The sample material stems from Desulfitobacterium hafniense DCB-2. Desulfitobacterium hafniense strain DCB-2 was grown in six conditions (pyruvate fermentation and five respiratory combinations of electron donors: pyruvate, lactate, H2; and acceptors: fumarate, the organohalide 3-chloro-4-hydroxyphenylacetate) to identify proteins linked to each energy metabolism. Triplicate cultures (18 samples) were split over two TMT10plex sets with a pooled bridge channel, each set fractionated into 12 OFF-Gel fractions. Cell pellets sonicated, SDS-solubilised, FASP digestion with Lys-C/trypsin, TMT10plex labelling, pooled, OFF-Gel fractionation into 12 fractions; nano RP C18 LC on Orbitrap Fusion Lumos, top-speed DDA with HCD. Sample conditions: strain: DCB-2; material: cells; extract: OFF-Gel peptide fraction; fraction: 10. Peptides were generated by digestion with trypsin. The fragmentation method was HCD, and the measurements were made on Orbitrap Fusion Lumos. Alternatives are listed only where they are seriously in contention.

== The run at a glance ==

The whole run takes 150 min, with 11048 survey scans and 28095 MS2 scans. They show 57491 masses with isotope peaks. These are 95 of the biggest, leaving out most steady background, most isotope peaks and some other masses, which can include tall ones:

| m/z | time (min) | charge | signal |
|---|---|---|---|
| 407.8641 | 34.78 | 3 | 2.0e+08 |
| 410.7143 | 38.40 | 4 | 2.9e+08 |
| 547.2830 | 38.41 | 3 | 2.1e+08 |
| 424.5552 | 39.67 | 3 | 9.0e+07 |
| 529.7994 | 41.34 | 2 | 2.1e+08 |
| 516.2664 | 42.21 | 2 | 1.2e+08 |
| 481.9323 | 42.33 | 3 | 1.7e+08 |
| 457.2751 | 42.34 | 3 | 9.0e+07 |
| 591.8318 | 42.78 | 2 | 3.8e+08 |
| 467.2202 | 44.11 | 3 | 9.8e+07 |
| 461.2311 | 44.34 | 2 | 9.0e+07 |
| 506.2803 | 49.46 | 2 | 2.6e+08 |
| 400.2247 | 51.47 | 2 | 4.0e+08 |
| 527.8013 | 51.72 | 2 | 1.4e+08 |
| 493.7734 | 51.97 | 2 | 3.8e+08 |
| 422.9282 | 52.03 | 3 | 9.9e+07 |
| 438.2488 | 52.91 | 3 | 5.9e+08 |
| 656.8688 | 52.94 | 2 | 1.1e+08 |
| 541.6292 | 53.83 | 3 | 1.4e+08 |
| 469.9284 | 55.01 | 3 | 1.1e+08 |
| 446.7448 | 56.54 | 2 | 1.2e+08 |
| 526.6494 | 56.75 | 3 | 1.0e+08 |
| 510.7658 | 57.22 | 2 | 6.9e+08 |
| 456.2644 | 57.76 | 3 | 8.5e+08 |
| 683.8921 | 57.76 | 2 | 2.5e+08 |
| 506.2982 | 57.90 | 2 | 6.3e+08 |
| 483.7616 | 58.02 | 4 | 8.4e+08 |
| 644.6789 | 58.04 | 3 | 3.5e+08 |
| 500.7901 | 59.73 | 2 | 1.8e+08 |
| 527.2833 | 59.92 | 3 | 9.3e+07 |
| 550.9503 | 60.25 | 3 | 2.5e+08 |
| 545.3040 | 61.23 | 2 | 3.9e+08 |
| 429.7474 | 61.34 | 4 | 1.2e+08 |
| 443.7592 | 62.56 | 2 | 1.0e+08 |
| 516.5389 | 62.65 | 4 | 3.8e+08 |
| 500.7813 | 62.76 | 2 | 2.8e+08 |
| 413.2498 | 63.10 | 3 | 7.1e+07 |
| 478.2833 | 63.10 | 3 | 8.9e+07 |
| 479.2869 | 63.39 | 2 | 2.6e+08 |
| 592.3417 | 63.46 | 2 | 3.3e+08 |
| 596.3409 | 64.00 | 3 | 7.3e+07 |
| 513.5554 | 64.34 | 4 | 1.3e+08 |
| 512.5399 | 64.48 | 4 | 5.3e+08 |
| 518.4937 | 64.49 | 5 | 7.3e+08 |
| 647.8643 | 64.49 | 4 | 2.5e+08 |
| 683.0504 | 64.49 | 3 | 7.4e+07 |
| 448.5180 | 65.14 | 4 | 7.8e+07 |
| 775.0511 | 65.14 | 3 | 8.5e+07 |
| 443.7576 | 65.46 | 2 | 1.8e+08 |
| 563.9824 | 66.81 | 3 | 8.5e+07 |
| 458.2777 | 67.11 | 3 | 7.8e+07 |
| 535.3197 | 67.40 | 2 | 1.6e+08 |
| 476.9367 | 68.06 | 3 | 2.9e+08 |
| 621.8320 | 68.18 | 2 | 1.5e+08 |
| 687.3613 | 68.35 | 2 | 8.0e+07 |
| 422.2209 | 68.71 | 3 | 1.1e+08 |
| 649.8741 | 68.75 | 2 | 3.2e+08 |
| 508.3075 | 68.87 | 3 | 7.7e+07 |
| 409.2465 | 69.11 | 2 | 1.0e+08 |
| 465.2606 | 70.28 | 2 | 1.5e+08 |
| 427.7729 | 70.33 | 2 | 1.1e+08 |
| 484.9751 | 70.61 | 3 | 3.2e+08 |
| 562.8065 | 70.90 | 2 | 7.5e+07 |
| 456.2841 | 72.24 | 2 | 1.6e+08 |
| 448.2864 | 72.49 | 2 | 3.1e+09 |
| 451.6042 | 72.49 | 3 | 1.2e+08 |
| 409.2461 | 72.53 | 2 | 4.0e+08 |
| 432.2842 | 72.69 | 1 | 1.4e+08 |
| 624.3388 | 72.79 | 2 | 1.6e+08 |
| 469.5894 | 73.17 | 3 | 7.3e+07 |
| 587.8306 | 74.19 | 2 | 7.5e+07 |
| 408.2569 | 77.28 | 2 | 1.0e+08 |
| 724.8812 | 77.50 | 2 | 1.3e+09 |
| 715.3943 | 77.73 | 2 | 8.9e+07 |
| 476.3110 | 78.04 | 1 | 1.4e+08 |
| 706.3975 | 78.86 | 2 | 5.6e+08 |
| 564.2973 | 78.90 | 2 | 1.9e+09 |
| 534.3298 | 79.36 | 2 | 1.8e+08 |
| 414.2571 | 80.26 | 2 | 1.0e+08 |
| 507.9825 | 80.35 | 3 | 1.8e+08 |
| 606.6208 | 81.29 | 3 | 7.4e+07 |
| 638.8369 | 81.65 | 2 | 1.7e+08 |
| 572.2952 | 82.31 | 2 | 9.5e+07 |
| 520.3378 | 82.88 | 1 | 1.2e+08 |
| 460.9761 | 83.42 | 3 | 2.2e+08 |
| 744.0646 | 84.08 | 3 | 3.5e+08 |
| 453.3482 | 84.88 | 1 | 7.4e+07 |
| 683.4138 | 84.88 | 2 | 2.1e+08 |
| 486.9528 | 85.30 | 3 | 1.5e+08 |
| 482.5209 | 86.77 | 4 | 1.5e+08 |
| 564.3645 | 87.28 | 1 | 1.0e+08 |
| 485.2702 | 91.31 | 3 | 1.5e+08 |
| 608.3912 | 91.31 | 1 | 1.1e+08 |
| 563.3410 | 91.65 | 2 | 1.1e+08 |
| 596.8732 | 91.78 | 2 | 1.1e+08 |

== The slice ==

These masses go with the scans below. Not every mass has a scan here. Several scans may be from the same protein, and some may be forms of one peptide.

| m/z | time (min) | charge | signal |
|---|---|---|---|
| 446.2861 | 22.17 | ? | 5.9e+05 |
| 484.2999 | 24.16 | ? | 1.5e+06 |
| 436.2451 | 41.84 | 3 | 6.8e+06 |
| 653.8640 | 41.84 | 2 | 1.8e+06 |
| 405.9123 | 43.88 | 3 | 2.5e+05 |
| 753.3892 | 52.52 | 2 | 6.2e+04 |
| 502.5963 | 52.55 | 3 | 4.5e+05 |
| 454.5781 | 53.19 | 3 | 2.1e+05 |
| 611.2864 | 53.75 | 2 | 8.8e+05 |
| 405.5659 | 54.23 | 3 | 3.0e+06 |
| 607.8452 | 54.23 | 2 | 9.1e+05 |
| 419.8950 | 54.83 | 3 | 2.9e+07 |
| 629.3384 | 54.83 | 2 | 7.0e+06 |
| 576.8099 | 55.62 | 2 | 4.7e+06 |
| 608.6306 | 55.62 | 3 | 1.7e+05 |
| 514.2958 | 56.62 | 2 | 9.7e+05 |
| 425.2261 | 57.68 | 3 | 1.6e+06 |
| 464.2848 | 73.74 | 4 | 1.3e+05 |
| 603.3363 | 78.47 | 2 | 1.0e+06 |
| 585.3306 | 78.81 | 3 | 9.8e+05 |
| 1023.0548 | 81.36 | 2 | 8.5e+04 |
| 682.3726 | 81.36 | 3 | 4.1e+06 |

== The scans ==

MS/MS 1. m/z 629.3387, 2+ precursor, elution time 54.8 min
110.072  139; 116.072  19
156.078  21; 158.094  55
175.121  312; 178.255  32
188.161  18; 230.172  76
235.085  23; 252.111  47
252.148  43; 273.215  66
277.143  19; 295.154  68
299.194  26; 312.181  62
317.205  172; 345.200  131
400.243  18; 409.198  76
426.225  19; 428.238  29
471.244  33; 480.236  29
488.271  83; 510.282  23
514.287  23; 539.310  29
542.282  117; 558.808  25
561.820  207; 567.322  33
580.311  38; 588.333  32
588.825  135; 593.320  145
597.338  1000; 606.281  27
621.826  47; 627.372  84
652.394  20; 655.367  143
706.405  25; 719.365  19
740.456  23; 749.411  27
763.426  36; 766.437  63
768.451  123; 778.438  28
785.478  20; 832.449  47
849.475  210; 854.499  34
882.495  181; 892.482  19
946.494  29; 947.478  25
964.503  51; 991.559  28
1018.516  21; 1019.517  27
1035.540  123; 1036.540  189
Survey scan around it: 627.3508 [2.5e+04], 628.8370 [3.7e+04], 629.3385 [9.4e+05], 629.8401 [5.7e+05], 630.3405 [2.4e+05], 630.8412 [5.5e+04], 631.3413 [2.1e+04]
Call: (tmt)-DM(ox)NLLNHR (confidence 99%)
Source protein: RNA-binding protein (Dhaf_1331, B8G269)
Ions assigned:
110.072  139 (imm H); 116.072  19 (?)
156.078  21 (?); 158.094  55 (y1-NH3)
175.121  312 (y1); 178.255  32 (?)
188.161  18 (?); 230.172  76 (whole tag)
235.085  23 (?); 252.111  47 (?)
252.148  43 (?); 273.215  66 (?)
277.143  19 (?); 295.154  68 (y2-NH3)
299.194  26 (?); 312.181  62 (y2)
317.205  172 (a1); 345.200  131 (b1)
400.243  18 (?); 409.198  76 (y3-NH3)
426.225  19 (y3); 428.238  29 (b2-CH4SO)
471.244  33 (?); 480.236  29 (?)
488.271  83 (?); 510.282  23 (?)
514.287  23 (?); 539.310  29 (y4)
542.282  117 (b7++); 558.808  25 (?)
561.820  207 (?); 567.322  33 (?)
580.311  38 (?); 588.333  32 (?)
588.825  135 (?); 593.320  145 (?)
597.338  1000 (precursor-CH4SO++); 606.281  27 (b3)
621.826  47 (?); 627.372  84 (?)
652.394  20 (y5); 655.367  143 (b4-CH4SO)
706.405  25 (?); 719.365  19 (b4)
740.456  23 (?); 749.411  27 (y6-NH3)
763.426  36 (?); 766.437  63 (y6)
768.451  123 (b5-CH4SO); 778.438  28 (?)
785.478  20 (?); 832.449  47 (b5)
849.475  210 (y7-CH4SO); 854.499  34 (?)
882.495  181 (b6-CH4SO); 892.482  19 (?)
946.494  29 (b6); 947.478  25 (?)
964.503  51 (?); 991.559  28 (?)
1018.516  21 (?); 1019.517  27 (?)
1035.540  123 (?); 1036.540  189 (?)

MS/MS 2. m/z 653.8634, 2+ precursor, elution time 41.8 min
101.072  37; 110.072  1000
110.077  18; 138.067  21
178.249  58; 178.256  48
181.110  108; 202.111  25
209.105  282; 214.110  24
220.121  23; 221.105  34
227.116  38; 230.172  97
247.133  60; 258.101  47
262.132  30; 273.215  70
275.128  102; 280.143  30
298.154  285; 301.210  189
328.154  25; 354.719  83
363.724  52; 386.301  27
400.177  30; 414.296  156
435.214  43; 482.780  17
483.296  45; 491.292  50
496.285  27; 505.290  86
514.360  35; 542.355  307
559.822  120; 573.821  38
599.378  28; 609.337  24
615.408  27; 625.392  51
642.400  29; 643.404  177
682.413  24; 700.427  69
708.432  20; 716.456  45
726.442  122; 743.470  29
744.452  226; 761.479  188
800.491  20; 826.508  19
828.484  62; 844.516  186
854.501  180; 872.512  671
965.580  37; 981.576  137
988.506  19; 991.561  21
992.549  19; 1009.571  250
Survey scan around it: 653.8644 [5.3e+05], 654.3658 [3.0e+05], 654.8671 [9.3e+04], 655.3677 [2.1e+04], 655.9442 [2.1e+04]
Call: (tmt)-ALQTTQHHAA (confidence 99%)
Source protein: Integral membrane protein TerC (Dhaf_3371, B8G2N9)
Ions assigned:
101.072  37 (imm Q); 110.072  1000 (imm H)
110.077  18 (?); 138.067  21 (?)
178.249  58 (?); 178.256  48 (?)
181.110  108 (internal HA-CO); 202.111  25 (?)
209.105  282 (internal HA); 214.110  24 (?)
220.121  23 (?); 221.105  34 (?)
227.116  38 (?); 230.172  97 (whole tag)
247.133  60 (internal HH-CO); 258.101  47 (?)
262.132  30 (?); 273.215  70 (a1)
275.128  102 (internal HH); 280.143  30 (y3-H2O)
298.154  285 (y3); 301.210  189 (b1)
328.154  25 (?); 354.719  83 (?)
363.724  52 (?); 386.301  27 (a2)
400.177  30 (?); 414.296  156 (b2)
435.214  43 (y4); 482.780  17 (?)
483.296  45 (?); 491.292  50 (?)
496.285  27 (b7-H2O++); 505.290  86 (b7++)
514.360  35 (a3); 542.355  307 (b3)
559.822  120 (?); 573.821  38 (b8++)
599.378  28 (?); 609.337  24 (b9++)
615.408  27 (a4); 625.392  51 (b4-H2O)
642.400  29 (?); 643.404  177 (b4)
682.413  24 (?); 700.427  69 (?)
708.432  20 (?); 716.456  45 (a5)
726.442  122 (b5-H2O); 743.470  29 (?)
744.452  226 (b5); 761.479  188 (?)
800.491  20 (?); 826.508  19 (?)
828.484  62 (?); 844.516  186 (a6)
854.501  180 (b6-H2O); 872.512  671 (b6)
965.580  37 (?); 981.576  137 (a7)
988.506  19 (y9-H2O); 991.561  21 (b7-H2O)
992.549  19 (b7-NH3); 1009.571  250 (b7)

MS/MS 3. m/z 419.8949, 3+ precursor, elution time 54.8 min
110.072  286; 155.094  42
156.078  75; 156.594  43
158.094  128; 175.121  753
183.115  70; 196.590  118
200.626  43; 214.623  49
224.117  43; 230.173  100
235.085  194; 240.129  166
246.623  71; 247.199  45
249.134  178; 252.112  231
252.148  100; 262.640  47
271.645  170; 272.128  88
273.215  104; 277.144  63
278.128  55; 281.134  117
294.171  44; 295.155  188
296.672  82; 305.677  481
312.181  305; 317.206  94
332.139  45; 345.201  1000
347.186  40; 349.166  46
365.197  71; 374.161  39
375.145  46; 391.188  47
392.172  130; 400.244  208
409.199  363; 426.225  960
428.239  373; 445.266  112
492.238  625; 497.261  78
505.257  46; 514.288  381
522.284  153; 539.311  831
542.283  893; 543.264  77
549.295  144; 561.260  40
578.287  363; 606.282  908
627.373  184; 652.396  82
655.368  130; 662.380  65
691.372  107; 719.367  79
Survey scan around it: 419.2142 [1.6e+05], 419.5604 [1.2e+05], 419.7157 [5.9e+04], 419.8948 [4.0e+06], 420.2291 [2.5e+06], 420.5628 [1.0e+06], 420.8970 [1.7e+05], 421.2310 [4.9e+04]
Same neutral mass as scan 1, in a different charge state and at about the same time. The peaks in common include that scan's b3, b4, b7++, y1, y2, y3, y4 and y5.
Call: (tmt)-DM(ox)NLLNHR (confidence 99%)
Source protein: RNA-binding protein (Dhaf_1331, B8G269)
Ions assigned:
110.072  286 (imm H); 155.094  42 (?)
156.078  75 (?); 156.594  43 (y2++)
158.094  128 (y1-NH3); 175.121  753 (y1)
183.115  70 (?); 196.590  118 (?)
200.626  43 (?); 214.623  49 (?)
224.117  43 (internal NH-CO); 230.173  100 (whole tag)
235.085  194 (?); 240.129  166 (?)
246.623  71 (?); 247.199  45 (?)
249.134  178 (?); 252.112  231 (internal NH)
252.148  100 (?); 262.640  47 (?)
271.645  170 (?); 272.128  88 (?)
273.215  104 (?); 277.144  63 (?)
278.128  55 (?); 281.134  117 (?)
294.171  44 (y2-H2O); 295.155  188 (y2-NH3)
296.672  82 (?); 305.677  481 (?)
312.181  305 (y2); 317.206  94 (a1)
332.139  45 (?); 345.201  1000 (b1)
347.186  40 (?); 349.166  46 (?)
365.197  71 (internal LNH); 374.161  39 (?)
375.145  46 (?); 391.188  47 (?)
392.172  130 (?); 400.244  208 (?)
409.199  363 (y3-NH3); 426.225  960 (y3)
428.239  373 (b2-CH4SO); 445.266  112 (?)
492.238  625 (b2); 497.261  78 (?)
505.257  46 (?); 514.288  381 (?)
522.284  153 (y4-NH3); 539.311  831 (y4)
542.283  893 (b7++); 543.264  77 (?)
549.295  144 (?); 561.260  40 (?)
578.287  363 (a3); 606.282  908 (b3)
627.373  184 (?); 652.396  82 (y5)
655.368  130 (b4-CH4SO); 662.380  65 (?)
691.372  107 (a4); 719.367  79 (b4)

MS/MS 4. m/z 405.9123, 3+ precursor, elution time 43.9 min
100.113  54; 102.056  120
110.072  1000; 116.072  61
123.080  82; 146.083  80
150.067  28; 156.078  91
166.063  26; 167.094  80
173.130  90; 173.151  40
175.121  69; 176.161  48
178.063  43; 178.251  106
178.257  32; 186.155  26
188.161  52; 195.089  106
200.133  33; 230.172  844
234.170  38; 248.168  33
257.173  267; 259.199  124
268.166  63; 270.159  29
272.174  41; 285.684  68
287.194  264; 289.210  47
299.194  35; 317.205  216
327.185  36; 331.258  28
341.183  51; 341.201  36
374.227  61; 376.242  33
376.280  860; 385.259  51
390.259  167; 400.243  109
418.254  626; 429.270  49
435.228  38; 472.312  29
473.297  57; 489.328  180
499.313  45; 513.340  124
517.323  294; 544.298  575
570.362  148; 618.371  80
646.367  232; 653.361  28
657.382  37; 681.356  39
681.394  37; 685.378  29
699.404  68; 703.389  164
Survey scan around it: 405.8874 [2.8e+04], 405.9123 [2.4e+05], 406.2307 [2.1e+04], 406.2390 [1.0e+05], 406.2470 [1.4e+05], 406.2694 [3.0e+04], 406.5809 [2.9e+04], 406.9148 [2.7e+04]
Call: (tmt)-STVEGHK(tmt) (confidence 99%)
Source protein: Purine nucleoside phosphorylase (Dhaf_3448, B8FPN4)
Ions assigned:
100.113  54 (?); 102.056  120 (imm E)
110.072  1000 (imm H); 116.072  61 (?)
123.080  82 (?); 146.083  80 (?)
150.067  28 (?); 156.078  91 (?)
166.063  26 (?); 167.094  80 (internal GH-CO)
173.130  90 (?); 173.151  40 (?)
175.121  69 (?); 176.161  48 (?)
178.063  43 (?); 178.251  106 (?)
178.257  32 (?); 186.155  26 (?)
188.161  52 (?); 195.089  106 (internal GH)
200.133  33 (?); 230.172  844 (whole tag)
234.170  38 (?); 248.168  33 (?)
257.173  267 (y2++); 259.199  124 (?)
268.166  63 (?); 270.159  29 (?)
272.174  41 (?); 285.684  68 (y3++)
287.194  264 (?); 289.210  47 (a1)
299.194  35 (?); 317.205  216 (b1)
327.185  36 (?); 331.258  28 (?)
341.183  51 (?); 341.201  36 (y4-H2O++)
374.227  61 (?); 376.242  33 (?)
376.280  860 (y1); 385.259  51 (?)
390.259  167 (a2); 400.243  109 (b2-H2O)
418.254  626 (b2); 429.270  49 (?)
435.228  38 (?); 472.312  29 (?)
473.297  57 (?); 489.328  180 (a3)
499.313  45 (b3-H2O); 513.340  124 (y2)
517.323  294 (b3); 544.298  575 (?)
570.362  148 (y3); 618.371  80 (a4)
646.367  232 (b4); 653.361  28 (?)
657.382  37 (?); 681.356  39 (?)
681.394  37 (y4-H2O); 685.378  29 (b5-H2O)
699.404  68 (y4); 703.389  164 (b5)

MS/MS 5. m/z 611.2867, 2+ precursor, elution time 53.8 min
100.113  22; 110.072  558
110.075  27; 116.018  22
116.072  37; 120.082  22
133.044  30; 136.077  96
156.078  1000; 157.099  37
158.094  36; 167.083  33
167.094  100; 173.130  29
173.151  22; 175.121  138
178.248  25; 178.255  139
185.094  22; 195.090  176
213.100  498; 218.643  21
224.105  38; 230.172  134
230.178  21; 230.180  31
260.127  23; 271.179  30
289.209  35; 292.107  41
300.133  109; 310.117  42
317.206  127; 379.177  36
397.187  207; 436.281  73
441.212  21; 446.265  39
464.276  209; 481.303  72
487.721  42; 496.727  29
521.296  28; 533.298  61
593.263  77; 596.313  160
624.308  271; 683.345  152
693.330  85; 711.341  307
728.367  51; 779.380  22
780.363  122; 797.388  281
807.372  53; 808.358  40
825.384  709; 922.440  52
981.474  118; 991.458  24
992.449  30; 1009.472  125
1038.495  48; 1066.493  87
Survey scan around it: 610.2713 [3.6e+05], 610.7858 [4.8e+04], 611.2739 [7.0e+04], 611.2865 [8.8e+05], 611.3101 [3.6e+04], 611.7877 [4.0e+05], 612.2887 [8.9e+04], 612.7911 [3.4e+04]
Call: (tmt)-SFC(cam)SNPSGH (confidence 99%)
Source protein: FAD-dependent protein C-terminal domain-containing protein (Dhaf_1155, B8G0Z9)
Ions assigned:
100.113  22 (?); 110.072  558 (imm H)
110.075  27 (?); 116.018  22 (?)
116.072  37 (?); 120.082  22 (imm F)
133.044  30 (imm C(cam)); 136.077  96 (?)
156.078  1000 (y1); 157.099  37 (internal PS-CO)
158.094  36 (?); 167.083  33 (internal PS-H2O)
167.094  100 (?); 173.130  29 (?)
173.151  22 (?); 175.121  138 (?)
178.248  25 (?); 178.255  139 (?)
185.094  22 (internal PS); 195.090  176 (y2-H2O)
213.100  498 (y2); 218.643  21 (?)
224.105  38 (?); 230.172  134 (whole tag)
230.178  21 (?); 230.180  31 (?)
260.127  23 (?); 271.179  30 (?)
289.209  35 (a1); 292.107  41 (?)
300.133  109 (y3); 310.117  42 (?)
317.206  127 (b1); 379.177  36 (y4-H2O)
397.187  207 (y4); 436.281  73 (a2)
441.212  21 (?); 446.265  39 (b2-H2O)
464.276  209 (b2); 481.303  72 (?)
487.721  42 (?); 496.727  29 (?)
521.296  28 (?); 533.298  61 (?)
593.263  77 (?); 596.313  160 (a3)
624.308  271 (b3); 683.345  152 (a4)
693.330  85 (b4-H2O); 711.341  307 (b4)
728.367  51 (?); 779.380  22 (?)
780.363  122 (?); 797.388  281 (a5)
807.372  53 (b5-H2O); 808.358  40 (b5-NH3)
825.384  709 (b5); 922.440  52 (b6)
981.474  118 (a7); 991.458  24 (b7-H2O)
992.449  30 (b7-NH3); 1009.472  125 (b7)
1038.495  48 (a8); 1066.493  87 (b8)

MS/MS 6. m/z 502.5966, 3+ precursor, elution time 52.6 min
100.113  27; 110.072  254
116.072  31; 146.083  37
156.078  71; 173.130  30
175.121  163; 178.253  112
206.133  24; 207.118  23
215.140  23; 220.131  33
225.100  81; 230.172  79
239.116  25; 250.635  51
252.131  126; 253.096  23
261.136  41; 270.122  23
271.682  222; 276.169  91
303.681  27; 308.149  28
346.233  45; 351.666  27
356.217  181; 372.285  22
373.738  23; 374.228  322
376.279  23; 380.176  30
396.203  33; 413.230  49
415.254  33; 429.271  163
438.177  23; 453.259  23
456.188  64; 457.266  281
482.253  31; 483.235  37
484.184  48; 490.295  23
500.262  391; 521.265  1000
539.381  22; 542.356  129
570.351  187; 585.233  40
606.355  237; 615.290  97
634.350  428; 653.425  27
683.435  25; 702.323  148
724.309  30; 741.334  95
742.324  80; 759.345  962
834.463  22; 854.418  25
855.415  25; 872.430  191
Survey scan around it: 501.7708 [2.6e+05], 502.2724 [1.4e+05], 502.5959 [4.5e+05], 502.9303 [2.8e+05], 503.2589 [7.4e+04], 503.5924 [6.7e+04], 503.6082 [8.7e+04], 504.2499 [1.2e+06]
Call: (tmt)-GSM(ox)ILGSDSHTR (confidence 99%)
Source protein: Aconitate hydratase domain protein (Dhaf_1133, B8FZW9)
Ions assigned:
100.113  27 (?); 110.072  254 (imm H)
116.072  31 (?); 146.083  37 (?)
156.078  71 (?); 173.130  30 (?)
175.121  163 (y1); 178.253  112 (?)
206.133  24 (?); 207.118  23 (y3++)
215.140  23 (?); 220.131  33 (?)
225.100  81 (internal SH); 230.172  79 (whole tag)
239.116  25 (internal HT); 250.635  51 (y4++)
252.131  126 (?); 253.096  23 (?)
261.136  41 (?); 270.122  23 (?)
271.682  222 (?); 276.169  91 (y2)
303.681  27 (?); 308.149  28 (y5++)
346.233  45 (a2); 351.666  27 (y6++)
356.217  181 (b2-H2O); 372.285  22 (?)
373.738  23 (?); 374.228  322 (b2)
376.279  23 (?); 380.176  30 (y7++)
396.203  33 (y3-NH3); 413.230  49 (y3)
415.254  33 (?); 429.271  163 (?)
438.177  23 (?); 453.259  23 (?)
456.188  64 (?); 457.266  281 (b3-CH4SO)
482.253  31 (y4-H2O); 483.235  37 (y4-NH3)
484.184  48 (?); 490.295  23 (?)
500.262  391 (y4); 521.265  1000 (b3)
539.381  22 (?); 542.356  129 (?)
570.351  187 (b4-CH4SO); 585.233  40 (?)
606.355  237 (a4); 615.290  97 (y5)
634.350  428 (b4); 653.425  27 (?)
683.435  25 (b5-CH4SO); 702.323  148 (y6)
724.309  30 (?); 741.334  95 (y7-H2O)
742.324  80 (y7-NH3); 759.345  962 (y7)
834.463  22 (?); 854.418  25 (y8-H2O)
855.415  25 (y8-H2O M+1); 872.430  191 (y8)

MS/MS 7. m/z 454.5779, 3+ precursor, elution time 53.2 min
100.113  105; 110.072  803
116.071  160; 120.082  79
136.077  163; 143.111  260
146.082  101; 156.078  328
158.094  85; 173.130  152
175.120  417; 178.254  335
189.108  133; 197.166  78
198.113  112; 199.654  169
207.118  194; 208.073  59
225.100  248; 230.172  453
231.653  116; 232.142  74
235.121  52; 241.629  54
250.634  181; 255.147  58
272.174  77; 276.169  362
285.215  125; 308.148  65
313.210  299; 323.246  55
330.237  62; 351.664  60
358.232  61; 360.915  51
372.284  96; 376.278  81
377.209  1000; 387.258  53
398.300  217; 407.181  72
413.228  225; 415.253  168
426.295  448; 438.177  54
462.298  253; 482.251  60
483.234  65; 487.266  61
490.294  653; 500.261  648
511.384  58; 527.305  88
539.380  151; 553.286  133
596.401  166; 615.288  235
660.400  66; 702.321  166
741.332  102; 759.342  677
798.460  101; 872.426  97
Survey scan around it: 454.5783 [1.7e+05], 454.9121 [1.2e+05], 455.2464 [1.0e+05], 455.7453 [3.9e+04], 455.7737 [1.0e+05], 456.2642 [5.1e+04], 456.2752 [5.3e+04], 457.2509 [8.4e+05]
Relative to scan 6, the neutral mass is about 144.06 Da lighter. Recurring here: scan 6's y4, y4++, y5, y5++, y6, y6++, y7 and y8. Shifted by that mass: that scan's b3 to 377.209 (b1 here), b4 to 490.294 (b2 here).
Call: (tmt)-M(ox)ILGSDSHTR (confidence 99%)
Source protein: Aconitate hydratase domain protein (Dhaf_1133, B8FZW9)
Ions assigned:
100.113  105 (?); 110.072  803 (imm H)
116.071  160 (?); 120.082  79 (?)
136.077  163 (?); 143.111  260 (?)
146.082  101 (?); 156.078  328 (?)
158.094  85 (y1-NH3); 173.130  152 (?)
175.120  417 (y1); 178.254  335 (?)
189.108  133 (?); 197.166  78 (?)
198.113  112 (y3-H2O++); 199.654  169 (?)
207.118  194 (y3++); 208.073  59 (?)
225.100  248 (internal SH); 230.172  453 (whole tag)
231.653  116 (?); 232.142  74 (?)
235.121  52 (?); 241.629  54 (y4-H2O++)
250.634  181 (y4++); 255.147  58 (?)
272.174  77 (?); 276.169  362 (y2)
285.215  125 (?); 308.148  65 (y5++)
313.210  299 (?); 323.246  55 (?)
330.237  62 (?); 351.664  60 (y6++)
358.232  61 (?); 360.915  51 (?)
372.284  96 (?); 376.278  81 (?)
377.209  1000 (b1); 387.258  53 (?)
398.300  217 (?); 407.181  72 (?)
413.228  225 (y3); 415.253  168 (?)
426.295  448 (b2-CH4SO); 438.177  54 (?)
462.298  253 (a2); 482.251  60 (y4-H2O)
483.234  65 (y4-NH3); 487.266  61 (?)
490.294  653 (b2); 500.261  648 (y4)
511.384  58 (?); 527.305  88 (?)
539.380  151 (b3-CH4SO); 553.286  133 (?)
596.401  166 (b4-CH4SO); 615.288  235 (y5)
660.400  66 (b4); 702.321  166 (y6)
741.332  102 (y7-H2O); 759.342  677 (y7)
798.460  101 (b6-CH4SO); 872.426  97 (y8)

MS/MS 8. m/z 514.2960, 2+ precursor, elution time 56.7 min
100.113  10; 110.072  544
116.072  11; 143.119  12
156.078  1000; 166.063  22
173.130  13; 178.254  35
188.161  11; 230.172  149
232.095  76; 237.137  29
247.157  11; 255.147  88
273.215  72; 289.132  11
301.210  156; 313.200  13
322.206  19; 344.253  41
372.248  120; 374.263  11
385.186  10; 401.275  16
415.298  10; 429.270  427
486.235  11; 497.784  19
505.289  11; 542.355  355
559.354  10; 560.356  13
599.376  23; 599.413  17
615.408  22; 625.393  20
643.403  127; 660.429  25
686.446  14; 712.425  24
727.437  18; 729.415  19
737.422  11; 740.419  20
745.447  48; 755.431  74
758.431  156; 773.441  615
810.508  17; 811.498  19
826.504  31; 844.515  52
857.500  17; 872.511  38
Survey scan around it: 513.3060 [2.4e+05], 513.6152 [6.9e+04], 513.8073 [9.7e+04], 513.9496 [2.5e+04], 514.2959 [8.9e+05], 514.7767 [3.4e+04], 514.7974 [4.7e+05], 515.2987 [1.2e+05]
Compared with scan 2, this peptide measures about 279.13 Da lighter. The peaks in common include that scan's b1, b3, b4 and b6. Shifted by that mass: that scan's y4 to 156.078 (y1 here).
Call: (tmt)-ALQTTQH (confidence 75%); else something unlisted (confidence 25%)
Source protein: Integral membrane protein TerC (Dhaf_3371, B8G2N9), if the peptide is right
Ions assigned:
100.113  10 (?); 110.072  544 (imm H)
116.072  11 (?); 143.119  12 (?)
156.078  1000 (y1); 166.063  22 (?)
173.130  13 (?); 178.254  35 (?)
188.161  11 (?); 230.172  149 (whole tag)
232.095  76 (?); 237.137  29 (?)
247.157  11 (?); 255.147  88 (?)
273.215  72 (a1); 289.132  11 (?)
301.210  156 (b1); 313.200  13 (?)
322.206  19 (?); 344.253  41 (?)
372.248  120 (?); 374.263  11 (?)
385.186  10 (y3); 401.275  16 (?)
415.298  10 (?); 429.270  427 (?)
486.235  11 (y4); 497.784  19 (?)
505.289  11 (precursor-H2O++); 542.355  355 (b3)
559.354  10 (?); 560.356  13 (?)
599.376  23 (?); 599.413  17 (?)
615.408  22 (a4); 625.393  20 (b4-H2O)
643.403  127 (b4); 660.429  25 (?)
686.446  14 (?); 712.425  24 (?)
727.437  18 (?); 729.415  19 (?)
737.422  11 (?); 740.419  20 (?)
745.447  48 (?); 755.431  74 (?)
758.431  156 (?); 773.441  615 (?)
810.508  17 (?); 811.498  19 (?)
826.504  31 (?); 844.515  52 (a6)
857.500  17 (?); 872.511  38 (b6)

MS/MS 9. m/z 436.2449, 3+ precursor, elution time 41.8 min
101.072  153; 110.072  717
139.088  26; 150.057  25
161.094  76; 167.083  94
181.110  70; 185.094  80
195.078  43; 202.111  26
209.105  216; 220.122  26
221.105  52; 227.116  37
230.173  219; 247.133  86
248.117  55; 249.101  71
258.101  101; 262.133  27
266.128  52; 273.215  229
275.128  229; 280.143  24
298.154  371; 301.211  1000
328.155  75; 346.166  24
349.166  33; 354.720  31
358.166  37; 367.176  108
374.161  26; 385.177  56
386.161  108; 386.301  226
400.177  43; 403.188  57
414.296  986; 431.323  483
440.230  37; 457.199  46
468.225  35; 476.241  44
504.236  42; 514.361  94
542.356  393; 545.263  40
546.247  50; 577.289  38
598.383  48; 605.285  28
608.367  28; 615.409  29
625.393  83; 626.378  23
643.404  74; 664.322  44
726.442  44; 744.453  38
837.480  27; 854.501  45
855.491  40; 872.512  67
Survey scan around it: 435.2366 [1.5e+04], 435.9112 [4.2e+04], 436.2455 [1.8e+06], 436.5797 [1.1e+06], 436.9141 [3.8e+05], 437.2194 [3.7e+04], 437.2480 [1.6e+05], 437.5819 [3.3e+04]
The same neutral mass as scan 2, in a different charge state and at about the same time. The peaks in common include scan 2's b1, b2, b3, b4, b5, b6 and y3.
Call: (tmt)-ALQTTQHHAA (confidence 99%)
Source protein: Integral membrane protein TerC (Dhaf_3371, B8G2N9)
Ions assigned:
101.072  153 (imm Q); 110.072  717 (imm H)
139.088  26 (?); 150.057  25 (?)
161.094  76 (y2); 167.083  94 (?)
181.110  70 (internal HA-CO); 185.094  80 (?)
195.078  43 (?); 202.111  26 (?)
209.105  216 (internal HA); 220.122  26 (?)
221.105  52 (?); 227.116  37 (?)
230.173  219 (whole tag); 247.133  86 (internal HH-CO)
248.117  55 (?); 249.101  71 (?)
258.101  101 (?); 262.133  27 (?)
266.128  52 (internal QH); 273.215  229 (a1)
275.128  229 (internal HH); 280.143  24 (y3-H2O)
298.154  371 (y3); 301.211  1000 (b1)
328.155  75 (?); 346.166  24 (internal HHA)
349.166  33 (internal TQH-H2O); 354.720  31 (?)
358.166  37 (?); 367.176  108 (internal TQH)
374.161  26 (?); 385.177  56 (?)
386.161  108 (?); 386.301  226 (a2)
400.177  43 (?); 403.188  57 (internal QHH)
414.296  986 (b2); 431.323  483 (?)
440.230  37 (?); 457.199  46 (?)
468.225  35 (internal TTQH); 476.241  44 (?)
504.236  42 (internal TQHH); 514.361  94 (a3)
542.356  393 (b3); 545.263  40 (?)
546.247  50 (y5-NH3); 577.289  38 (?)
598.383  48 (?); 605.285  28 (?)
608.367  28 (?); 615.409  29 (a4)
625.393  83 (b4-H2O); 626.378  23 (b4-NH3)
643.404  74 (b4); 664.322  44 (y6)
726.442  44 (b5-H2O); 744.453  38 (b5)
837.480  27 (?); 854.501  45 (b6-H2O)
855.491  40 (b6-NH3); 872.512  67 (b6)

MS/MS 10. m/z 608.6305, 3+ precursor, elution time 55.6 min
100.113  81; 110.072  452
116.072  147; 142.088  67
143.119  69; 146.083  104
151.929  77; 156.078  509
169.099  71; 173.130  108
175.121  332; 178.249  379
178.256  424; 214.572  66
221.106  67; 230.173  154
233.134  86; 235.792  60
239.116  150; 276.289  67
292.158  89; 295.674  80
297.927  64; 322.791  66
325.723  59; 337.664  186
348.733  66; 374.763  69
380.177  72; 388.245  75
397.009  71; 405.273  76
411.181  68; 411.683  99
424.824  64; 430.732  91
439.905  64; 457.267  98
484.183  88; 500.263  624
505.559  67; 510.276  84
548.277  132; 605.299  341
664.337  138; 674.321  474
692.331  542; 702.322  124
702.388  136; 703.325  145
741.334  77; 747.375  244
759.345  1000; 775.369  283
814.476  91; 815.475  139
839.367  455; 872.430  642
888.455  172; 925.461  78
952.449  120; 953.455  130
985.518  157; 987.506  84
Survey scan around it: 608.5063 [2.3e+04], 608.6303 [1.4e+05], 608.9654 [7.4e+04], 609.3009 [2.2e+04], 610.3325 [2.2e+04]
Relative to scan 6, this peptide measures about 318.10 Da heavier. Recurring here: that scan's y1, y4, y6, y7, y7++ and y8. Shifted by that mass: that scan's b2 to 692.331 (b5 here), b3 to 839.367 (b6 here), b4 to 952.449 (b7 here).
Call: (tmt)-TGC(cam)GSM(ox)ILGSDSHTR (confidence 99%)
Source protein: Aconitate hydratase domain protein (Dhaf_1133, B8FZW9)
Ions assigned:
100.113  81 (?); 110.072  452 (imm H)
116.072  147 (?); 142.088  67 (?)
143.119  69 (?); 146.083  104 (?)
151.929  77 (?); 156.078  509 (?)
169.099  71 (?); 173.130  108 (?)
175.121  332 (y1); 178.249  379 (?)
178.256  424 (?); 214.572  66 (?)
221.106  67 (internal HT-H2O); 230.173  154 (whole tag)
233.134  86 (?); 235.792  60 (?)
239.116  150 (internal HT); 276.289  67 (?)
292.158  89 (?); 295.674  80 (?)
297.927  64 (?); 322.791  66 (?)
325.723  59 (?); 337.664  186 (?)
348.733  66 (?); 374.763  69 (?)
380.177  72 (y7++); 388.245  75 (b2)
397.009  71 (?); 405.273  76 (?)
411.181  68 (?); 411.683  99 (?)
424.824  64 (?); 430.732  91 (?)
439.905  64 (?); 457.267  98 (?)
484.183  88 (?); 500.263  624 (y4)
505.559  67 (?); 510.276  84 (?)
548.277  132 (b3); 605.299  341 (b4)
664.337  138 (a5); 674.321  474 (b5-H2O)
692.331  542 (b5); 702.322  124 (y6)
702.388  136 (?); 703.325  145 (?)
741.334  77 (y7-H2O); 747.375  244 (?)
759.345  1000 (y7); 775.369  283 (b6-CH4SO)
814.476  91 (?); 815.475  139 (?)
839.367  455 (b6); 872.430  642 (y8)
888.455  172 (b7-CH4SO); 925.461  78 (?)
952.449  120 (b7); 953.455  130 (b7 M+1)
985.518  157 (y9); 987.506  84 (?)

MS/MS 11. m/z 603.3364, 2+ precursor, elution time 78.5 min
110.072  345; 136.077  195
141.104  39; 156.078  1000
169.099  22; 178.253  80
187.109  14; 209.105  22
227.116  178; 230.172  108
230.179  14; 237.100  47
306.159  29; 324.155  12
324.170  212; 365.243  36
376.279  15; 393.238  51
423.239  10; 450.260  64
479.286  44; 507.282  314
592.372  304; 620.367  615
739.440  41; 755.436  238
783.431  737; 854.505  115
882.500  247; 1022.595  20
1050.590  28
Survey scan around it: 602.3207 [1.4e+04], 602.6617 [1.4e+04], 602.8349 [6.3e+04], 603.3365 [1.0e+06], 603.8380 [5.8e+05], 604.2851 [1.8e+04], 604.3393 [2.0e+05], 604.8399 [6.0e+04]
Call: (tmt)-YGGIYVPAH (confidence 99%)
Source protein: Aconitate hydratase domain protein (Dhaf_1133, B8FZW9)
Ions assigned:
110.072  345 (imm H); 136.077  195 (imm Y)
141.104  39 (internal PA-CO); 156.078  1000 (y1)
169.099  22 (internal PA); 178.253  80 (?)
187.109  14 (?); 209.105  22 (y2-H2O)
227.116  178 (y2); 230.172  108 (whole tag)
230.179  14 (?); 237.100  47 (?)
306.159  29 (y3-H2O); 324.155  12 (?)
324.170  212 (y3); 365.243  36 (a1)
376.279  15 (?); 393.238  51 (b1)
423.239  10 (y4); 450.260  64 (b2)
479.286  44 (a3); 507.282  314 (b3)
592.372  304 (a4); 620.367  615 (b4)
739.440  41 (?); 755.436  238 (a5)
783.431  737 (b5); 854.505  115 (a6)
882.500  247 (b6); 1022.595  20 (a8)
1050.590  28 (b8)

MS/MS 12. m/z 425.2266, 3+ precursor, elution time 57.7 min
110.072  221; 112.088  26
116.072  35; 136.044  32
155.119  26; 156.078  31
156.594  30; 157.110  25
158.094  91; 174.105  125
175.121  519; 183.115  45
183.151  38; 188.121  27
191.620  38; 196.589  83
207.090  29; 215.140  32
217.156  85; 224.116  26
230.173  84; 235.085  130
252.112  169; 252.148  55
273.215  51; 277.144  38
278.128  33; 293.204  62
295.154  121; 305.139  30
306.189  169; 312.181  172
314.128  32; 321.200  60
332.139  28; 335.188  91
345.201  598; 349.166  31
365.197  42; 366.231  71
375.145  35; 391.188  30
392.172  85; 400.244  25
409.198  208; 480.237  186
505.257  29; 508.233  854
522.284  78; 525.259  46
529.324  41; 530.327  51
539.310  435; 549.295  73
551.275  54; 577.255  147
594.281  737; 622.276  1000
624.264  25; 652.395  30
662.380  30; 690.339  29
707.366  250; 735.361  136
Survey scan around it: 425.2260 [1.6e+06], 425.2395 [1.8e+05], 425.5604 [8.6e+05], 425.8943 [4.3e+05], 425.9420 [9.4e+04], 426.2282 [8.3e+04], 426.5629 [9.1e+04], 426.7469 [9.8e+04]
Against scan 3, this peptide measures about 16.00 Da heavier. Recurring here: scan 3's b1, y1, y2, y2++, y4 and y5. Shifted by that mass: that scan's b2 to 508.233, b3 to 622.276, b4 to 735.361.
Call: (tmt)-DM(diox)NLLNHR (confidence 90%)
Source protein: RNA-binding protein (Dhaf_1331, B8G269)
Ions assigned:
110.072  221 (imm H); 112.088  26 (imm R-NH3)
116.072  35 (?); 136.044  32 (?)
155.119  26 (?); 156.078  31 (?)
156.594  30 (y2++); 157.110  25 (y1-H2O)
158.094  91 (y1-NH3); 174.105  125 (?)
175.121  519 (y1); 183.115  45 (?)
183.151  38 (?); 188.121  27 (?)
191.620  38 (?); 196.589  83 (?)
207.090  29 (?); 215.140  32 (?)
217.156  85 (?); 224.116  26 (internal NH-CO)
230.173  84 (whole tag); 235.085  130 (?)
252.112  169 (internal NH); 252.148  55 (?)
273.215  51 (?); 277.144  38 (?)
278.128  33 (?); 293.204  62 (?)
295.154  121 (y2-NH3); 305.139  30 (?)
306.189  169 (?); 312.181  172 (y2)
314.128  32 (?); 321.200  60 (?)
332.139  28 (?); 335.188  91 (?)
345.201  598 (b1); 349.166  31 (?)
365.197  42 (internal LNH); 366.231  71 (?)
375.145  35 (?); 391.188  30 (?)
392.172  85 (?); 400.244  25 (?)
409.198  208 (y3-NH3); 480.237  186 (a2)
505.257  29 (?); 508.233  854 (b2)
522.284  78 (y4-NH3); 525.259  46 (?)
529.324  41 (?); 530.327  51 (?)
539.310  435 (y4); 549.295  73 (?)
551.275  54 (?); 577.255  147 (?)
594.281  737 (a3); 622.276  1000 (b3)
624.264  25 (?); 652.395  30 (y5)
662.380  30 (?); 690.339  29 (?)
707.366  250 (a4); 735.361  136 (b4)

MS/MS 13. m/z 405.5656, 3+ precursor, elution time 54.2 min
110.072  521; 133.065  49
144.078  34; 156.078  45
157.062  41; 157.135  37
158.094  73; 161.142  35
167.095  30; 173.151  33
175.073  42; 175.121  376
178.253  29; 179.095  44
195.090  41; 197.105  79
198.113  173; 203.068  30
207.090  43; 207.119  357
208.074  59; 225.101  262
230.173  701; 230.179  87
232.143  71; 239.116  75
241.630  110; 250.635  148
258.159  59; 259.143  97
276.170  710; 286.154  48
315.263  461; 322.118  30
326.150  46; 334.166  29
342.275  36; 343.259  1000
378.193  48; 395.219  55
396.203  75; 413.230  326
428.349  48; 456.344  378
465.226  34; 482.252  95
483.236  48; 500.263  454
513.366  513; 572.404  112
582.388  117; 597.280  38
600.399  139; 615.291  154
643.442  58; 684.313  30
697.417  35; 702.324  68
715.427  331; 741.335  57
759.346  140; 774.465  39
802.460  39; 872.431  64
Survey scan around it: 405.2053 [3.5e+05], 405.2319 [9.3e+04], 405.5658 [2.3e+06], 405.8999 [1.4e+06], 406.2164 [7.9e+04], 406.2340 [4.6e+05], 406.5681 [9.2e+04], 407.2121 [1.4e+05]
Against scan 7, the neutral mass is about 147.04 Da lighter. The peaks in common include that scan's y3, y3++, y4, y4++, y5, y6, y7 and y8. Moved by the same mass: scan 7's b2 to 343.259 (b1 here), b4 to 513.366 (b3 here).
Call: (tmt)-ILGSDSHTR (confidence 99%)
Source protein: Aconitate hydratase domain protein (Dhaf_1133, B8FZW9)
Ions assigned:
110.072  521 (imm H); 133.065  49 (?)
144.078  34 (?); 156.078  45 (?)
157.062  41 (?); 157.135  37 (?)
158.094  73 (y1-NH3); 161.142  35 (?)
167.095  30 (?); 173.151  33 (?)
175.073  42 (internal SD-CO); 175.121  376 (y1)
178.253  29 (?); 179.095  44 (?)
195.090  41 (?); 197.105  79 (internal SH-CO)
198.113  173 (y3-H2O++); 203.068  30 (internal SD)
207.090  43 (internal SH-H2O); 207.119  357 (y3++)
208.074  59 (?); 225.101  262 (internal SH)
230.173  701 (whole tag); 230.179  87 (?)
232.143  71 (?); 239.116  75 (internal HT)
241.630  110 (y4-H2O++); 250.635  148 (y4++)
258.159  59 (y2-H2O); 259.143  97 (y2-NH3)
276.170  710 (y2); 286.154  48 (?)
315.263  461 (a1); 322.118  30 (?)
326.150  46 (internal SHT); 334.166  29 (?)
342.275  36 (?); 343.259  1000 (b1)
378.193  48 (?); 395.219  55 (y3-H2O)
396.203  75 (y3-NH3); 413.230  326 (y3)
428.349  48 (a2); 456.344  378 (b2)
465.226  34 (?); 482.252  95 (y4-H2O)
483.236  48 (y4-NH3); 500.263  454 (y4)
513.366  513 (b3); 572.404  112 (a4)
582.388  117 (b4-H2O); 597.280  38 (y5-H2O)
600.399  139 (b4); 615.291  154 (y5)
643.442  58 (?); 684.313  30 (y6-H2O)
697.417  35 (b5-H2O); 702.324  68 (y6)
715.427  331 (b5); 741.335  57 (y7-H2O)
759.346  140 (y7); 774.465  39 (a6)
802.460  39 (b6); 872.431  64 (y8)

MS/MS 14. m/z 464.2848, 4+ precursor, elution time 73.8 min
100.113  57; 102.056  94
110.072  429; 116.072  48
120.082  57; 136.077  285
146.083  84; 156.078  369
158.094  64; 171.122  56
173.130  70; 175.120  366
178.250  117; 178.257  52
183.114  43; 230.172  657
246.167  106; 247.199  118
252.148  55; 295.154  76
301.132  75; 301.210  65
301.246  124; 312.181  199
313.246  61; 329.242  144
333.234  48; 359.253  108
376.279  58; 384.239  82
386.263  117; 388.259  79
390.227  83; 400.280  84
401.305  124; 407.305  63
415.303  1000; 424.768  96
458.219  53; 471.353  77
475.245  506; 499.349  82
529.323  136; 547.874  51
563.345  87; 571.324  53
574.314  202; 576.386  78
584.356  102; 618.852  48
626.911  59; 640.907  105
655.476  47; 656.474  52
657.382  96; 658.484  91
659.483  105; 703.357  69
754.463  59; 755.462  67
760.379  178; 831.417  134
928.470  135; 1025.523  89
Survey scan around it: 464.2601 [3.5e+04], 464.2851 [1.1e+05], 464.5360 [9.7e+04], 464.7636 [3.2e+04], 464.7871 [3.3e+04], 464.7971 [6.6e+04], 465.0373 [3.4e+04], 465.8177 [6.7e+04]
Call: no confident match

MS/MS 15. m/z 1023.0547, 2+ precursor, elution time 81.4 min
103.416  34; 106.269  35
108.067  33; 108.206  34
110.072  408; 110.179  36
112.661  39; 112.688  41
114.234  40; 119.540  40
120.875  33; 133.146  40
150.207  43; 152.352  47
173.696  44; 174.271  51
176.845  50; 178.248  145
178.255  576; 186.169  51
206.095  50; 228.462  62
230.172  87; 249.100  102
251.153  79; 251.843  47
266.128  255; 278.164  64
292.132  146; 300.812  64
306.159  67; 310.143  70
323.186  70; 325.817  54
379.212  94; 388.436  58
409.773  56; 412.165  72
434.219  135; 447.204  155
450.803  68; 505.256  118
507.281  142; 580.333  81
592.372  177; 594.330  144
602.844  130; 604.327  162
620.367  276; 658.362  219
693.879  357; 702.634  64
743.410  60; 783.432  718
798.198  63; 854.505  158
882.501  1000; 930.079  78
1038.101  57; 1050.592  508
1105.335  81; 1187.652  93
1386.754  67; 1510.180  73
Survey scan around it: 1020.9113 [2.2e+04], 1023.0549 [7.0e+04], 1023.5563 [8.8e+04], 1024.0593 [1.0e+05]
Against scan 11, the neutral mass is about 839.44 Da heavier. Recurring here: scan 11's b3, b4, b5, b6 and b8.
Call: (tmt)-YGGIYVPAHQAVIHQY (confidence 99%)
Source protein: Aconitate hydratase domain protein (Dhaf_1133, B8FZW9)
Ions assigned:
103.416  34 (?); 106.269  35 (?)
108.067  33 (?); 108.206  34 (?)
110.072  408 (imm H); 110.179  36 (?)
112.661  39 (?); 112.688  41 (?)
114.234  40 (?); 119.540  40 (?)
120.875  33 (?); 133.146  40 (?)
150.207  43 (?); 152.352  47 (?)
173.696  44 (?); 174.271  51 (?)
176.845  50 (?); 178.248  145 (?)
178.255  576 (?); 186.169  51 (?)
206.095  50 (?); 228.462  62 (?)
230.172  87 (whole tag); 249.100  102 (?)
251.153  79 (internal IH); 251.843  47 (?)
266.128  255 (internal HQ); 278.164  64 (?)
292.132  146 (y2-H2O); 300.812  64 (?)
306.159  67 (internal PAH); 310.143  70 (y2)
323.186  70 (?); 325.817  54 (?)
379.212  94 (internal IHQ); 388.436  58 (?)
409.773  56 (?); 412.165  72 (?)
434.219  135 (internal PAHQ); 447.204  155 (y3)
450.803  68 (?); 505.256  118 (internal PAHQA)
507.281  142 (b3); 580.333  81 (?)
592.372  177 (a4); 594.330  144 (b9++)
602.844  130 (?); 604.327  162 (internal PAHQAV)
620.367  276 (b4); 658.362  219 (b10++)
693.879  357 (b11++); 702.634  64 (?)
743.410  60 (b12++); 783.432  718 (b5)
798.198  63 (?); 854.505  158 (a6)
882.501  1000 (b6); 930.079  78 (?)
1038.101  57 (?); 1050.592  508 (b8)
1105.335  81 (?); 1187.652  93 (b9)
1386.754  67 (b11); 1510.180  73 (?)

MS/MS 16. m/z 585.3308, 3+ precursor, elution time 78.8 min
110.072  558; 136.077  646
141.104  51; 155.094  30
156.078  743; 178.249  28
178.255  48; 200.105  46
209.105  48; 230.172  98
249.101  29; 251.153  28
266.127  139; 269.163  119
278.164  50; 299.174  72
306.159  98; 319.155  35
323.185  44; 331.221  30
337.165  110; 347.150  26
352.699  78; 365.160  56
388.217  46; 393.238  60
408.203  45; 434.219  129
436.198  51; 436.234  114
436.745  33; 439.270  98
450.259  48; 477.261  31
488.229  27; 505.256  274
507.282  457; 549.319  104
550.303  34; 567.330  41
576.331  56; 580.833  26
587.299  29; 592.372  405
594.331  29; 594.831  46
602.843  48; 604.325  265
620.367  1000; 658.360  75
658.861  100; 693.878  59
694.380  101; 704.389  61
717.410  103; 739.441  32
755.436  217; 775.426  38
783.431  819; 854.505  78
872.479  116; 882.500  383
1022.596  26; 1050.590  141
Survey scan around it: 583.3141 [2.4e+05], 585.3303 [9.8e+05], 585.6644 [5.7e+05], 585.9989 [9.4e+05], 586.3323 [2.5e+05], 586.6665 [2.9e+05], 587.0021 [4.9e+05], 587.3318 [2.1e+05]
Relative to scan 15, this peptide measures about 291.12 Da lighter. Shared peaks include scan 15's b3, b4, b5, b6, b8, b9++, b10++ and b11++. Shifted by that mass: scan 15's y3 to 156.078 (y1 here).
Call: (tmt)-YGGIYVPAHQAVIH (confidence 99%)
Source protein: Aconitate hydratase domain protein (Dhaf_1133, B8FZW9)
Ions assigned:
110.072  558 (imm H); 136.077  646 (imm Y)
141.104  51 (?); 155.094  30 (?)
156.078  743 (y1); 178.249  28 (?)
178.255  48 (?); 200.105  46 (internal QA)
209.105  48 (internal AH); 230.172  98 (whole tag)
249.101  29 (?); 251.153  28 (y2-H2O)
266.127  139 (internal HQ); 269.163  119 (y2)
278.164  50 (?); 299.174  72 (internal QAV)
306.159  98 (internal PAH); 319.155  35 (?)
323.185  44 (?); 331.221  30 (?)
337.165  110 (internal AHQ); 347.150  26 (?)
352.699  78 (y6++); 365.160  56 (?)
388.217  46 (y7++); 393.238  60 (b1)
408.203  45 (internal AHQA); 434.219  129 (internal PAHQ)
436.198  51 (?); 436.234  114 (internal HQAV)
436.745  33 (y8++); 439.270  98 (y4)
450.259  48 (b2); 477.261  31 (?)
488.229  27 (?); 505.256  274 (internal PAHQA)
507.282  457 (b3); 549.319  104 (?)
550.303  34 (y5-NH3); 567.330  41 (y5)
576.331  56 (?); 580.833  26 (?)
587.299  29 (?); 592.372  405 (a4)
594.331  29 (b9++); 594.831  46 (?)
602.843  48 (?); 604.325  265 (internal PAHQAV)
620.367  1000 (b4); 658.360  75 (b10++)
658.861  100 (b10++ M+1); 693.878  59 (b11++)
694.380  101 (?); 704.389  61 (y6)
717.410  103 (?); 739.441  32 (?)
755.436  217 (a5); 775.426  38 (y7)
783.431  819 (b5); 854.505  78 (a6)
872.479  116 (y8); 882.500  383 (b6)
1022.596  26 (a8); 1050.590  141 (b8)

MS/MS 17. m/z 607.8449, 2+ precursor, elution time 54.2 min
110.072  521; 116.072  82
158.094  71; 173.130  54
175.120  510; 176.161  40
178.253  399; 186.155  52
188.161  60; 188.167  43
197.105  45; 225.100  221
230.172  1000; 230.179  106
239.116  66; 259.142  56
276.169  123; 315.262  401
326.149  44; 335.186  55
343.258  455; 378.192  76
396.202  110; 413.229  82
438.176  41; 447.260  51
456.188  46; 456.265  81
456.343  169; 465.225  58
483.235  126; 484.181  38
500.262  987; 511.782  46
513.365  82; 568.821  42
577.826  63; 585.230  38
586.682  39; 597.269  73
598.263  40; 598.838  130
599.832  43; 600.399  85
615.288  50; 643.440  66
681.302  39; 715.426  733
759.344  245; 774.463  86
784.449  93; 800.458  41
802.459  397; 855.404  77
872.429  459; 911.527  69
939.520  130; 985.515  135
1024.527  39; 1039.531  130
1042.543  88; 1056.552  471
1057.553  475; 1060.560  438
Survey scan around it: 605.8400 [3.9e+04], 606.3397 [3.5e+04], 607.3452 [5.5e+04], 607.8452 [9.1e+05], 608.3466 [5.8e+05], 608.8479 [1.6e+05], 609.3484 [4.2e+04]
The same neutral mass as scan 13, in a different charge state and at about the same time. The peaks in common include scan 13's b6, y1, y2, y3, y4, y5, y7 and y8.
Call: (tmt)-ILGSDSHTR (confidence 99%)
Source protein: Aconitate hydratase domain protein (Dhaf_1133, B8FZW9)
Ions assigned:
110.072  521 (imm H); 116.072  82 (?)
158.094  71 (y1-NH3); 173.130  54 (?)
175.120  510 (y1); 176.161  40 (?)
178.253  399 (?); 186.155  52 (?)
188.161  60 (?); 188.167  43 (?)
197.105  45 (internal SH-CO); 225.100  221 (internal SH)
230.172  1000 (whole tag); 230.179  106 (?)
239.116  66 (internal HT); 259.142  56 (y2-NH3)
276.169  123 (y2); 315.262  401 (a1)
326.149  44 (internal SHT); 335.186  55 (?)
343.258  455 (b1); 378.192  76 (?)
396.202  110 (y3-NH3); 413.229  82 (y3)
438.176  41 (?); 447.260  51 (?)
456.188  46 (?); 456.265  81 (?)
456.343  169 (b2); 465.225  58 (?)
483.235  126 (y4-NH3); 484.181  38 (?)
500.262  987 (y4); 511.782  46 (b8-H2O++)
513.365  82 (b3); 568.821  42 (?)
577.826  63 (?); 585.230  38 (?)
586.682  39 (?); 597.269  73 (?)
598.263  40 (y5-NH3); 598.838  130 (precursor-H2O++)
599.832  43 (?); 600.399  85 (b4)
615.288  50 (y5); 643.440  66 (?)
681.302  39 (?); 715.426  733 (b5)
759.344  245 (y7); 774.463  86 (a6)
784.449  93 (b6-H2O); 800.458  41 (?)
802.459  397 (b6); 855.404  77 (y8-NH3)
872.429  459 (y8); 911.527  69 (a7)
939.520  130 (b7); 985.515  135 (?)
1024.527  39 (?); 1039.531  130 (?)
1042.543  88 (?); 1056.552  471 (?)
1057.553  475 (?); 1060.560  438 (?)

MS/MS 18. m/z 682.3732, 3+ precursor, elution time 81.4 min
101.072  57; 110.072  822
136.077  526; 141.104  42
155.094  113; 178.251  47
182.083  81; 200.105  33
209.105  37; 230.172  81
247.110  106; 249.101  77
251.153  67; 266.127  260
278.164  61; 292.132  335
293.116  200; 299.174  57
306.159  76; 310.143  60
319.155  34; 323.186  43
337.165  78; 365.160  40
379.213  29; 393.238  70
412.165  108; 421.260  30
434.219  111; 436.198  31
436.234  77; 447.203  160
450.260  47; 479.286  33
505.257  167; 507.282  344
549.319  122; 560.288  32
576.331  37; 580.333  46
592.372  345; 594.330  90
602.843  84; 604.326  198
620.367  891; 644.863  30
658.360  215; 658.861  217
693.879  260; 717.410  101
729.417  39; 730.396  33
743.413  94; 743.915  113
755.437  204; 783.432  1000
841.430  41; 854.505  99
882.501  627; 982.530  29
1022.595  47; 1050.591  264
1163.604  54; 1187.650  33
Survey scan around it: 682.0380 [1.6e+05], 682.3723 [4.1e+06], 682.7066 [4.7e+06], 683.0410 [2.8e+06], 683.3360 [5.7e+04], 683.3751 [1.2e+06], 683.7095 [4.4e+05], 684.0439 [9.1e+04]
Same neutral mass as scan 15, at another charge and at about the same time. Recurring here: scan 15's b8, b9, b9++, b10++, b11++, b12++, y2 and y3.
Call: (tmt)-YGGIYVPAHQAVIHQY (confidence 99%)
Source protein: Aconitate hydratase domain protein (Dhaf_1133, B8FZW9)
Ions assigned:
101.072  57 (imm Q); 110.072  822 (imm H)
136.077  526 (imm Y); 141.104  42 (?)
155.094  113 (?); 178.251  47 (?)
182.083  81 (y1); 200.105  33 (internal QA)
209.105  37 (internal AH); 230.172  81 (whole tag)
247.110  106 (?); 249.101  77 (?)
251.153  67 (internal IH); 266.127  260 (internal HQ)
278.164  61 (?); 292.132  335 (y2-H2O)
293.116  200 (y2-NH3); 299.174  57 (internal QAV)
306.159  76 (internal PAH); 310.143  60 (y2)
319.155  34 (?); 323.186  43 (?)
337.165  78 (internal AHQ); 365.160  40 (?)
379.213  29 (internal IHQ); 393.238  70 (b1)
412.165  108 (?); 421.260  30 (internal AVIH)
434.219  111 (internal PAHQ); 436.198  31 (?)
436.234  77 (internal HQAV); 447.203  160 (y3)
450.260  47 (b2); 479.286  33 (a3)
505.257  167 (internal PAHQA); 507.282  344 (b3)
549.319  122 (?); 560.288  32 (y4)
576.331  37 (?); 580.333  46 (?)
592.372  345 (a4); 594.330  90 (b9++)
602.843  84 (?); 604.326  198 (internal PAHQAV)
620.367  891 (b4); 644.863  30 (?)
658.360  215 (b10++); 658.861  217 (b10++ M+1)
693.879  260 (b11++); 717.410  101 (?)
729.417  39 (?); 730.396  33 (y6)
743.413  94 (b12++); 743.915  113 (b12++ M+1)
755.437  204 (a5); 783.432  1000 (b5)
841.430  41 (y7-NH3); 854.505  99 (a6)
882.501  627 (b6); 982.530  29 (?)
1022.595  47 (a8); 1050.591  264 (b8)
1163.604  54 (y10); 1187.650  33 (b9)

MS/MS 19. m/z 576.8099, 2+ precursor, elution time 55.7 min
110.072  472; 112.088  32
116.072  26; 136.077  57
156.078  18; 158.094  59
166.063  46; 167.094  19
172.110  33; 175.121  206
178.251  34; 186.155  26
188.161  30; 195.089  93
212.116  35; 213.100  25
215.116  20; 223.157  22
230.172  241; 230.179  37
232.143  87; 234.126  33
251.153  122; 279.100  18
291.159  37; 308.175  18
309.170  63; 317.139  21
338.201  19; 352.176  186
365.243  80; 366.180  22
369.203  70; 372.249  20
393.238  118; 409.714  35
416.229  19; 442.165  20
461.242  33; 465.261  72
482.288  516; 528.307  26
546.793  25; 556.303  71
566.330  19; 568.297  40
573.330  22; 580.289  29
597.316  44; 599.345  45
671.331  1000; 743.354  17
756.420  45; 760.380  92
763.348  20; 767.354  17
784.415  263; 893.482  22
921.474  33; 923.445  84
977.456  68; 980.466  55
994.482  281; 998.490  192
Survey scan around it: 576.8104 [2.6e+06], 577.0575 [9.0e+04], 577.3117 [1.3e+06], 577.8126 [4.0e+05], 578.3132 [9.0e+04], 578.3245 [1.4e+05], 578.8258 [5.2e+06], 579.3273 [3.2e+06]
Call: (tmt)-YYDIHGR (confidence 99%)
Source protein: Aconitate hydratase domain protein (Dhaf_1133, B8FZW9)
Ions assigned:
110.072  472 (imm H); 112.088  32 (imm R-NH3)
116.072  26 (?); 136.077  57 (imm Y)
156.078  18 (?); 158.094  59 (y1-NH3)
166.063  46 (?); 167.094  19 (internal HG-CO)
172.110  33 (?); 175.121  206 (y1)
178.251  34 (?); 186.155  26 (?)
188.161  30 (?); 195.089  93 (internal HG)
212.116  35 (?); 213.100  25 (?)
215.116  20 (y2-NH3); 223.157  22 (internal IH-CO)
230.172  241 (whole tag); 230.179  37 (?)
232.143  87 (y2); 234.126  33 (?)
251.153  122 (internal IH); 279.100  18 (internal YD)
291.159  37 (?); 308.175  18 (internal IHG)
309.170  63 (?); 317.139  21 (?)
338.201  19 (?); 352.176  186 (y3-NH3)
365.243  80 (a1); 366.180  22 (internal DIH)
369.203  70 (y3); 372.249  20 (?)
393.238  118 (b1); 409.714  35 (?)
416.229  19 (?); 442.165  20 (?)
461.242  33 (b5++); 465.261  72 (y4-NH3)
482.288  516 (y4); 528.307  26 (a2)
546.793  25 (?); 556.303  71 (b2)
566.330  19 (?); 568.297  40 (precursor-NH3++)
573.330  22 (?); 580.289  29 (y5-NH3)
597.316  44 (y5); 599.345  45 (?)
671.331  1000 (b3); 743.354  17 (y6-NH3)
756.420  45 (a4); 760.380  92 (y6)
763.348  20 (?); 767.354  17 (?)
784.415  263 (b4); 893.482  22 (a5)
921.474  33 (b5); 923.445  84 (?)
977.456  68 (?); 980.466  55 (?)
994.482  281 (?); 998.490  192 (?)

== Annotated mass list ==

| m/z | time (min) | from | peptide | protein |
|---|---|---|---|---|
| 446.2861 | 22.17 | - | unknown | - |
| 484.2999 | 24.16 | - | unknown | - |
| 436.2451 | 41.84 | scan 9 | (tmt)-ALQTTQHHAA | Integral membrane protein TerC (B8G2N9) |
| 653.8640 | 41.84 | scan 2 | (tmt)-ALQTTQHHAA | Integral membrane protein TerC (B8G2N9) |
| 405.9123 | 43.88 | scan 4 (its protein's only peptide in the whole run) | (tmt)-STVEGHK(tmt) | Purine nucleoside phosphorylase (B8FPN4) (rests on one peptide) |
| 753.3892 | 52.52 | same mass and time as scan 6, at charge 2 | (tmt)-GSM(ox)ILGSDSHTR | Aconitate hydratase domain protein (B8FZW9) |
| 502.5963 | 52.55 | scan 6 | (tmt)-GSM(ox)ILGSDSHTR | Aconitate hydratase domain protein (B8FZW9) |
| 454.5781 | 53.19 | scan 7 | (tmt)-M(ox)ILGSDSHTR | Aconitate hydratase domain protein (B8FZW9) |
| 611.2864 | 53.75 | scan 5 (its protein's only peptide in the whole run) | (tmt)-SFC(cam)SNPSGH | FAD-dependent protein C-terminal domain-containing protein (B8G0Z9) (rests on one peptide) |
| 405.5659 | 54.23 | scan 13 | (tmt)-ILGSDSHTR | Aconitate hydratase domain protein (B8FZW9) |
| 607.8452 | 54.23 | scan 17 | (tmt)-ILGSDSHTR | Aconitate hydratase domain protein (B8FZW9) |
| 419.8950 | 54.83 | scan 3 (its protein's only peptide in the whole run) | (tmt)-DM(ox)NLLNHR | RNA-binding protein (B8G269) (rests on one peptide) |
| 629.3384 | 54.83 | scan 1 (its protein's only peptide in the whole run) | (tmt)-DM(ox)NLLNHR | RNA-binding protein (B8G269) (rests on one peptide) |
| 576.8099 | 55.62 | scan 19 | (tmt)-YYDIHGR | Aconitate hydratase domain protein (B8FZW9) |
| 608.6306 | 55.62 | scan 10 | (tmt)-TGC(cam)GSM(ox)ILGSDSHTR | Aconitate hydratase domain protein (B8FZW9) |
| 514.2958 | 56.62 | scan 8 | (tmt)-ALQTTQH (uncertain) | Integral membrane protein TerC (B8G2N9), if the peptide is right |
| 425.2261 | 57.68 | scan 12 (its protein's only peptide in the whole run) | (tmt)-DM(diox)NLLNHR | RNA-binding protein (B8G269) (rests on one peptide) |
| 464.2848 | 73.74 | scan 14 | unknown | - |
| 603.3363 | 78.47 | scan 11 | (tmt)-YGGIYVPAH | Aconitate hydratase domain protein (B8FZW9) |
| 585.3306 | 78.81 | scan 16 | (tmt)-YGGIYVPAHQAVIH | Aconitate hydratase domain protein (B8FZW9) |
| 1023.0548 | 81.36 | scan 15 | (tmt)-YGGIYVPAHQAVIHQY | Aconitate hydratase domain protein (B8FZW9) |
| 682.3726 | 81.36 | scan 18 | (tmt)-YGGIYVPAHQAVIHQY | Aconitate hydratase domain protein (B8FZW9) |

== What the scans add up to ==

- Scans 6, 7, 10, 11, 13, 15, 16, 17, 18 and 19: 8 peptides of Aconitate hydratase domain protein (Dhaf_1133, B8FZW9). These scans cover residues 136-151, 157-171 and 281-287 of its 783 residues.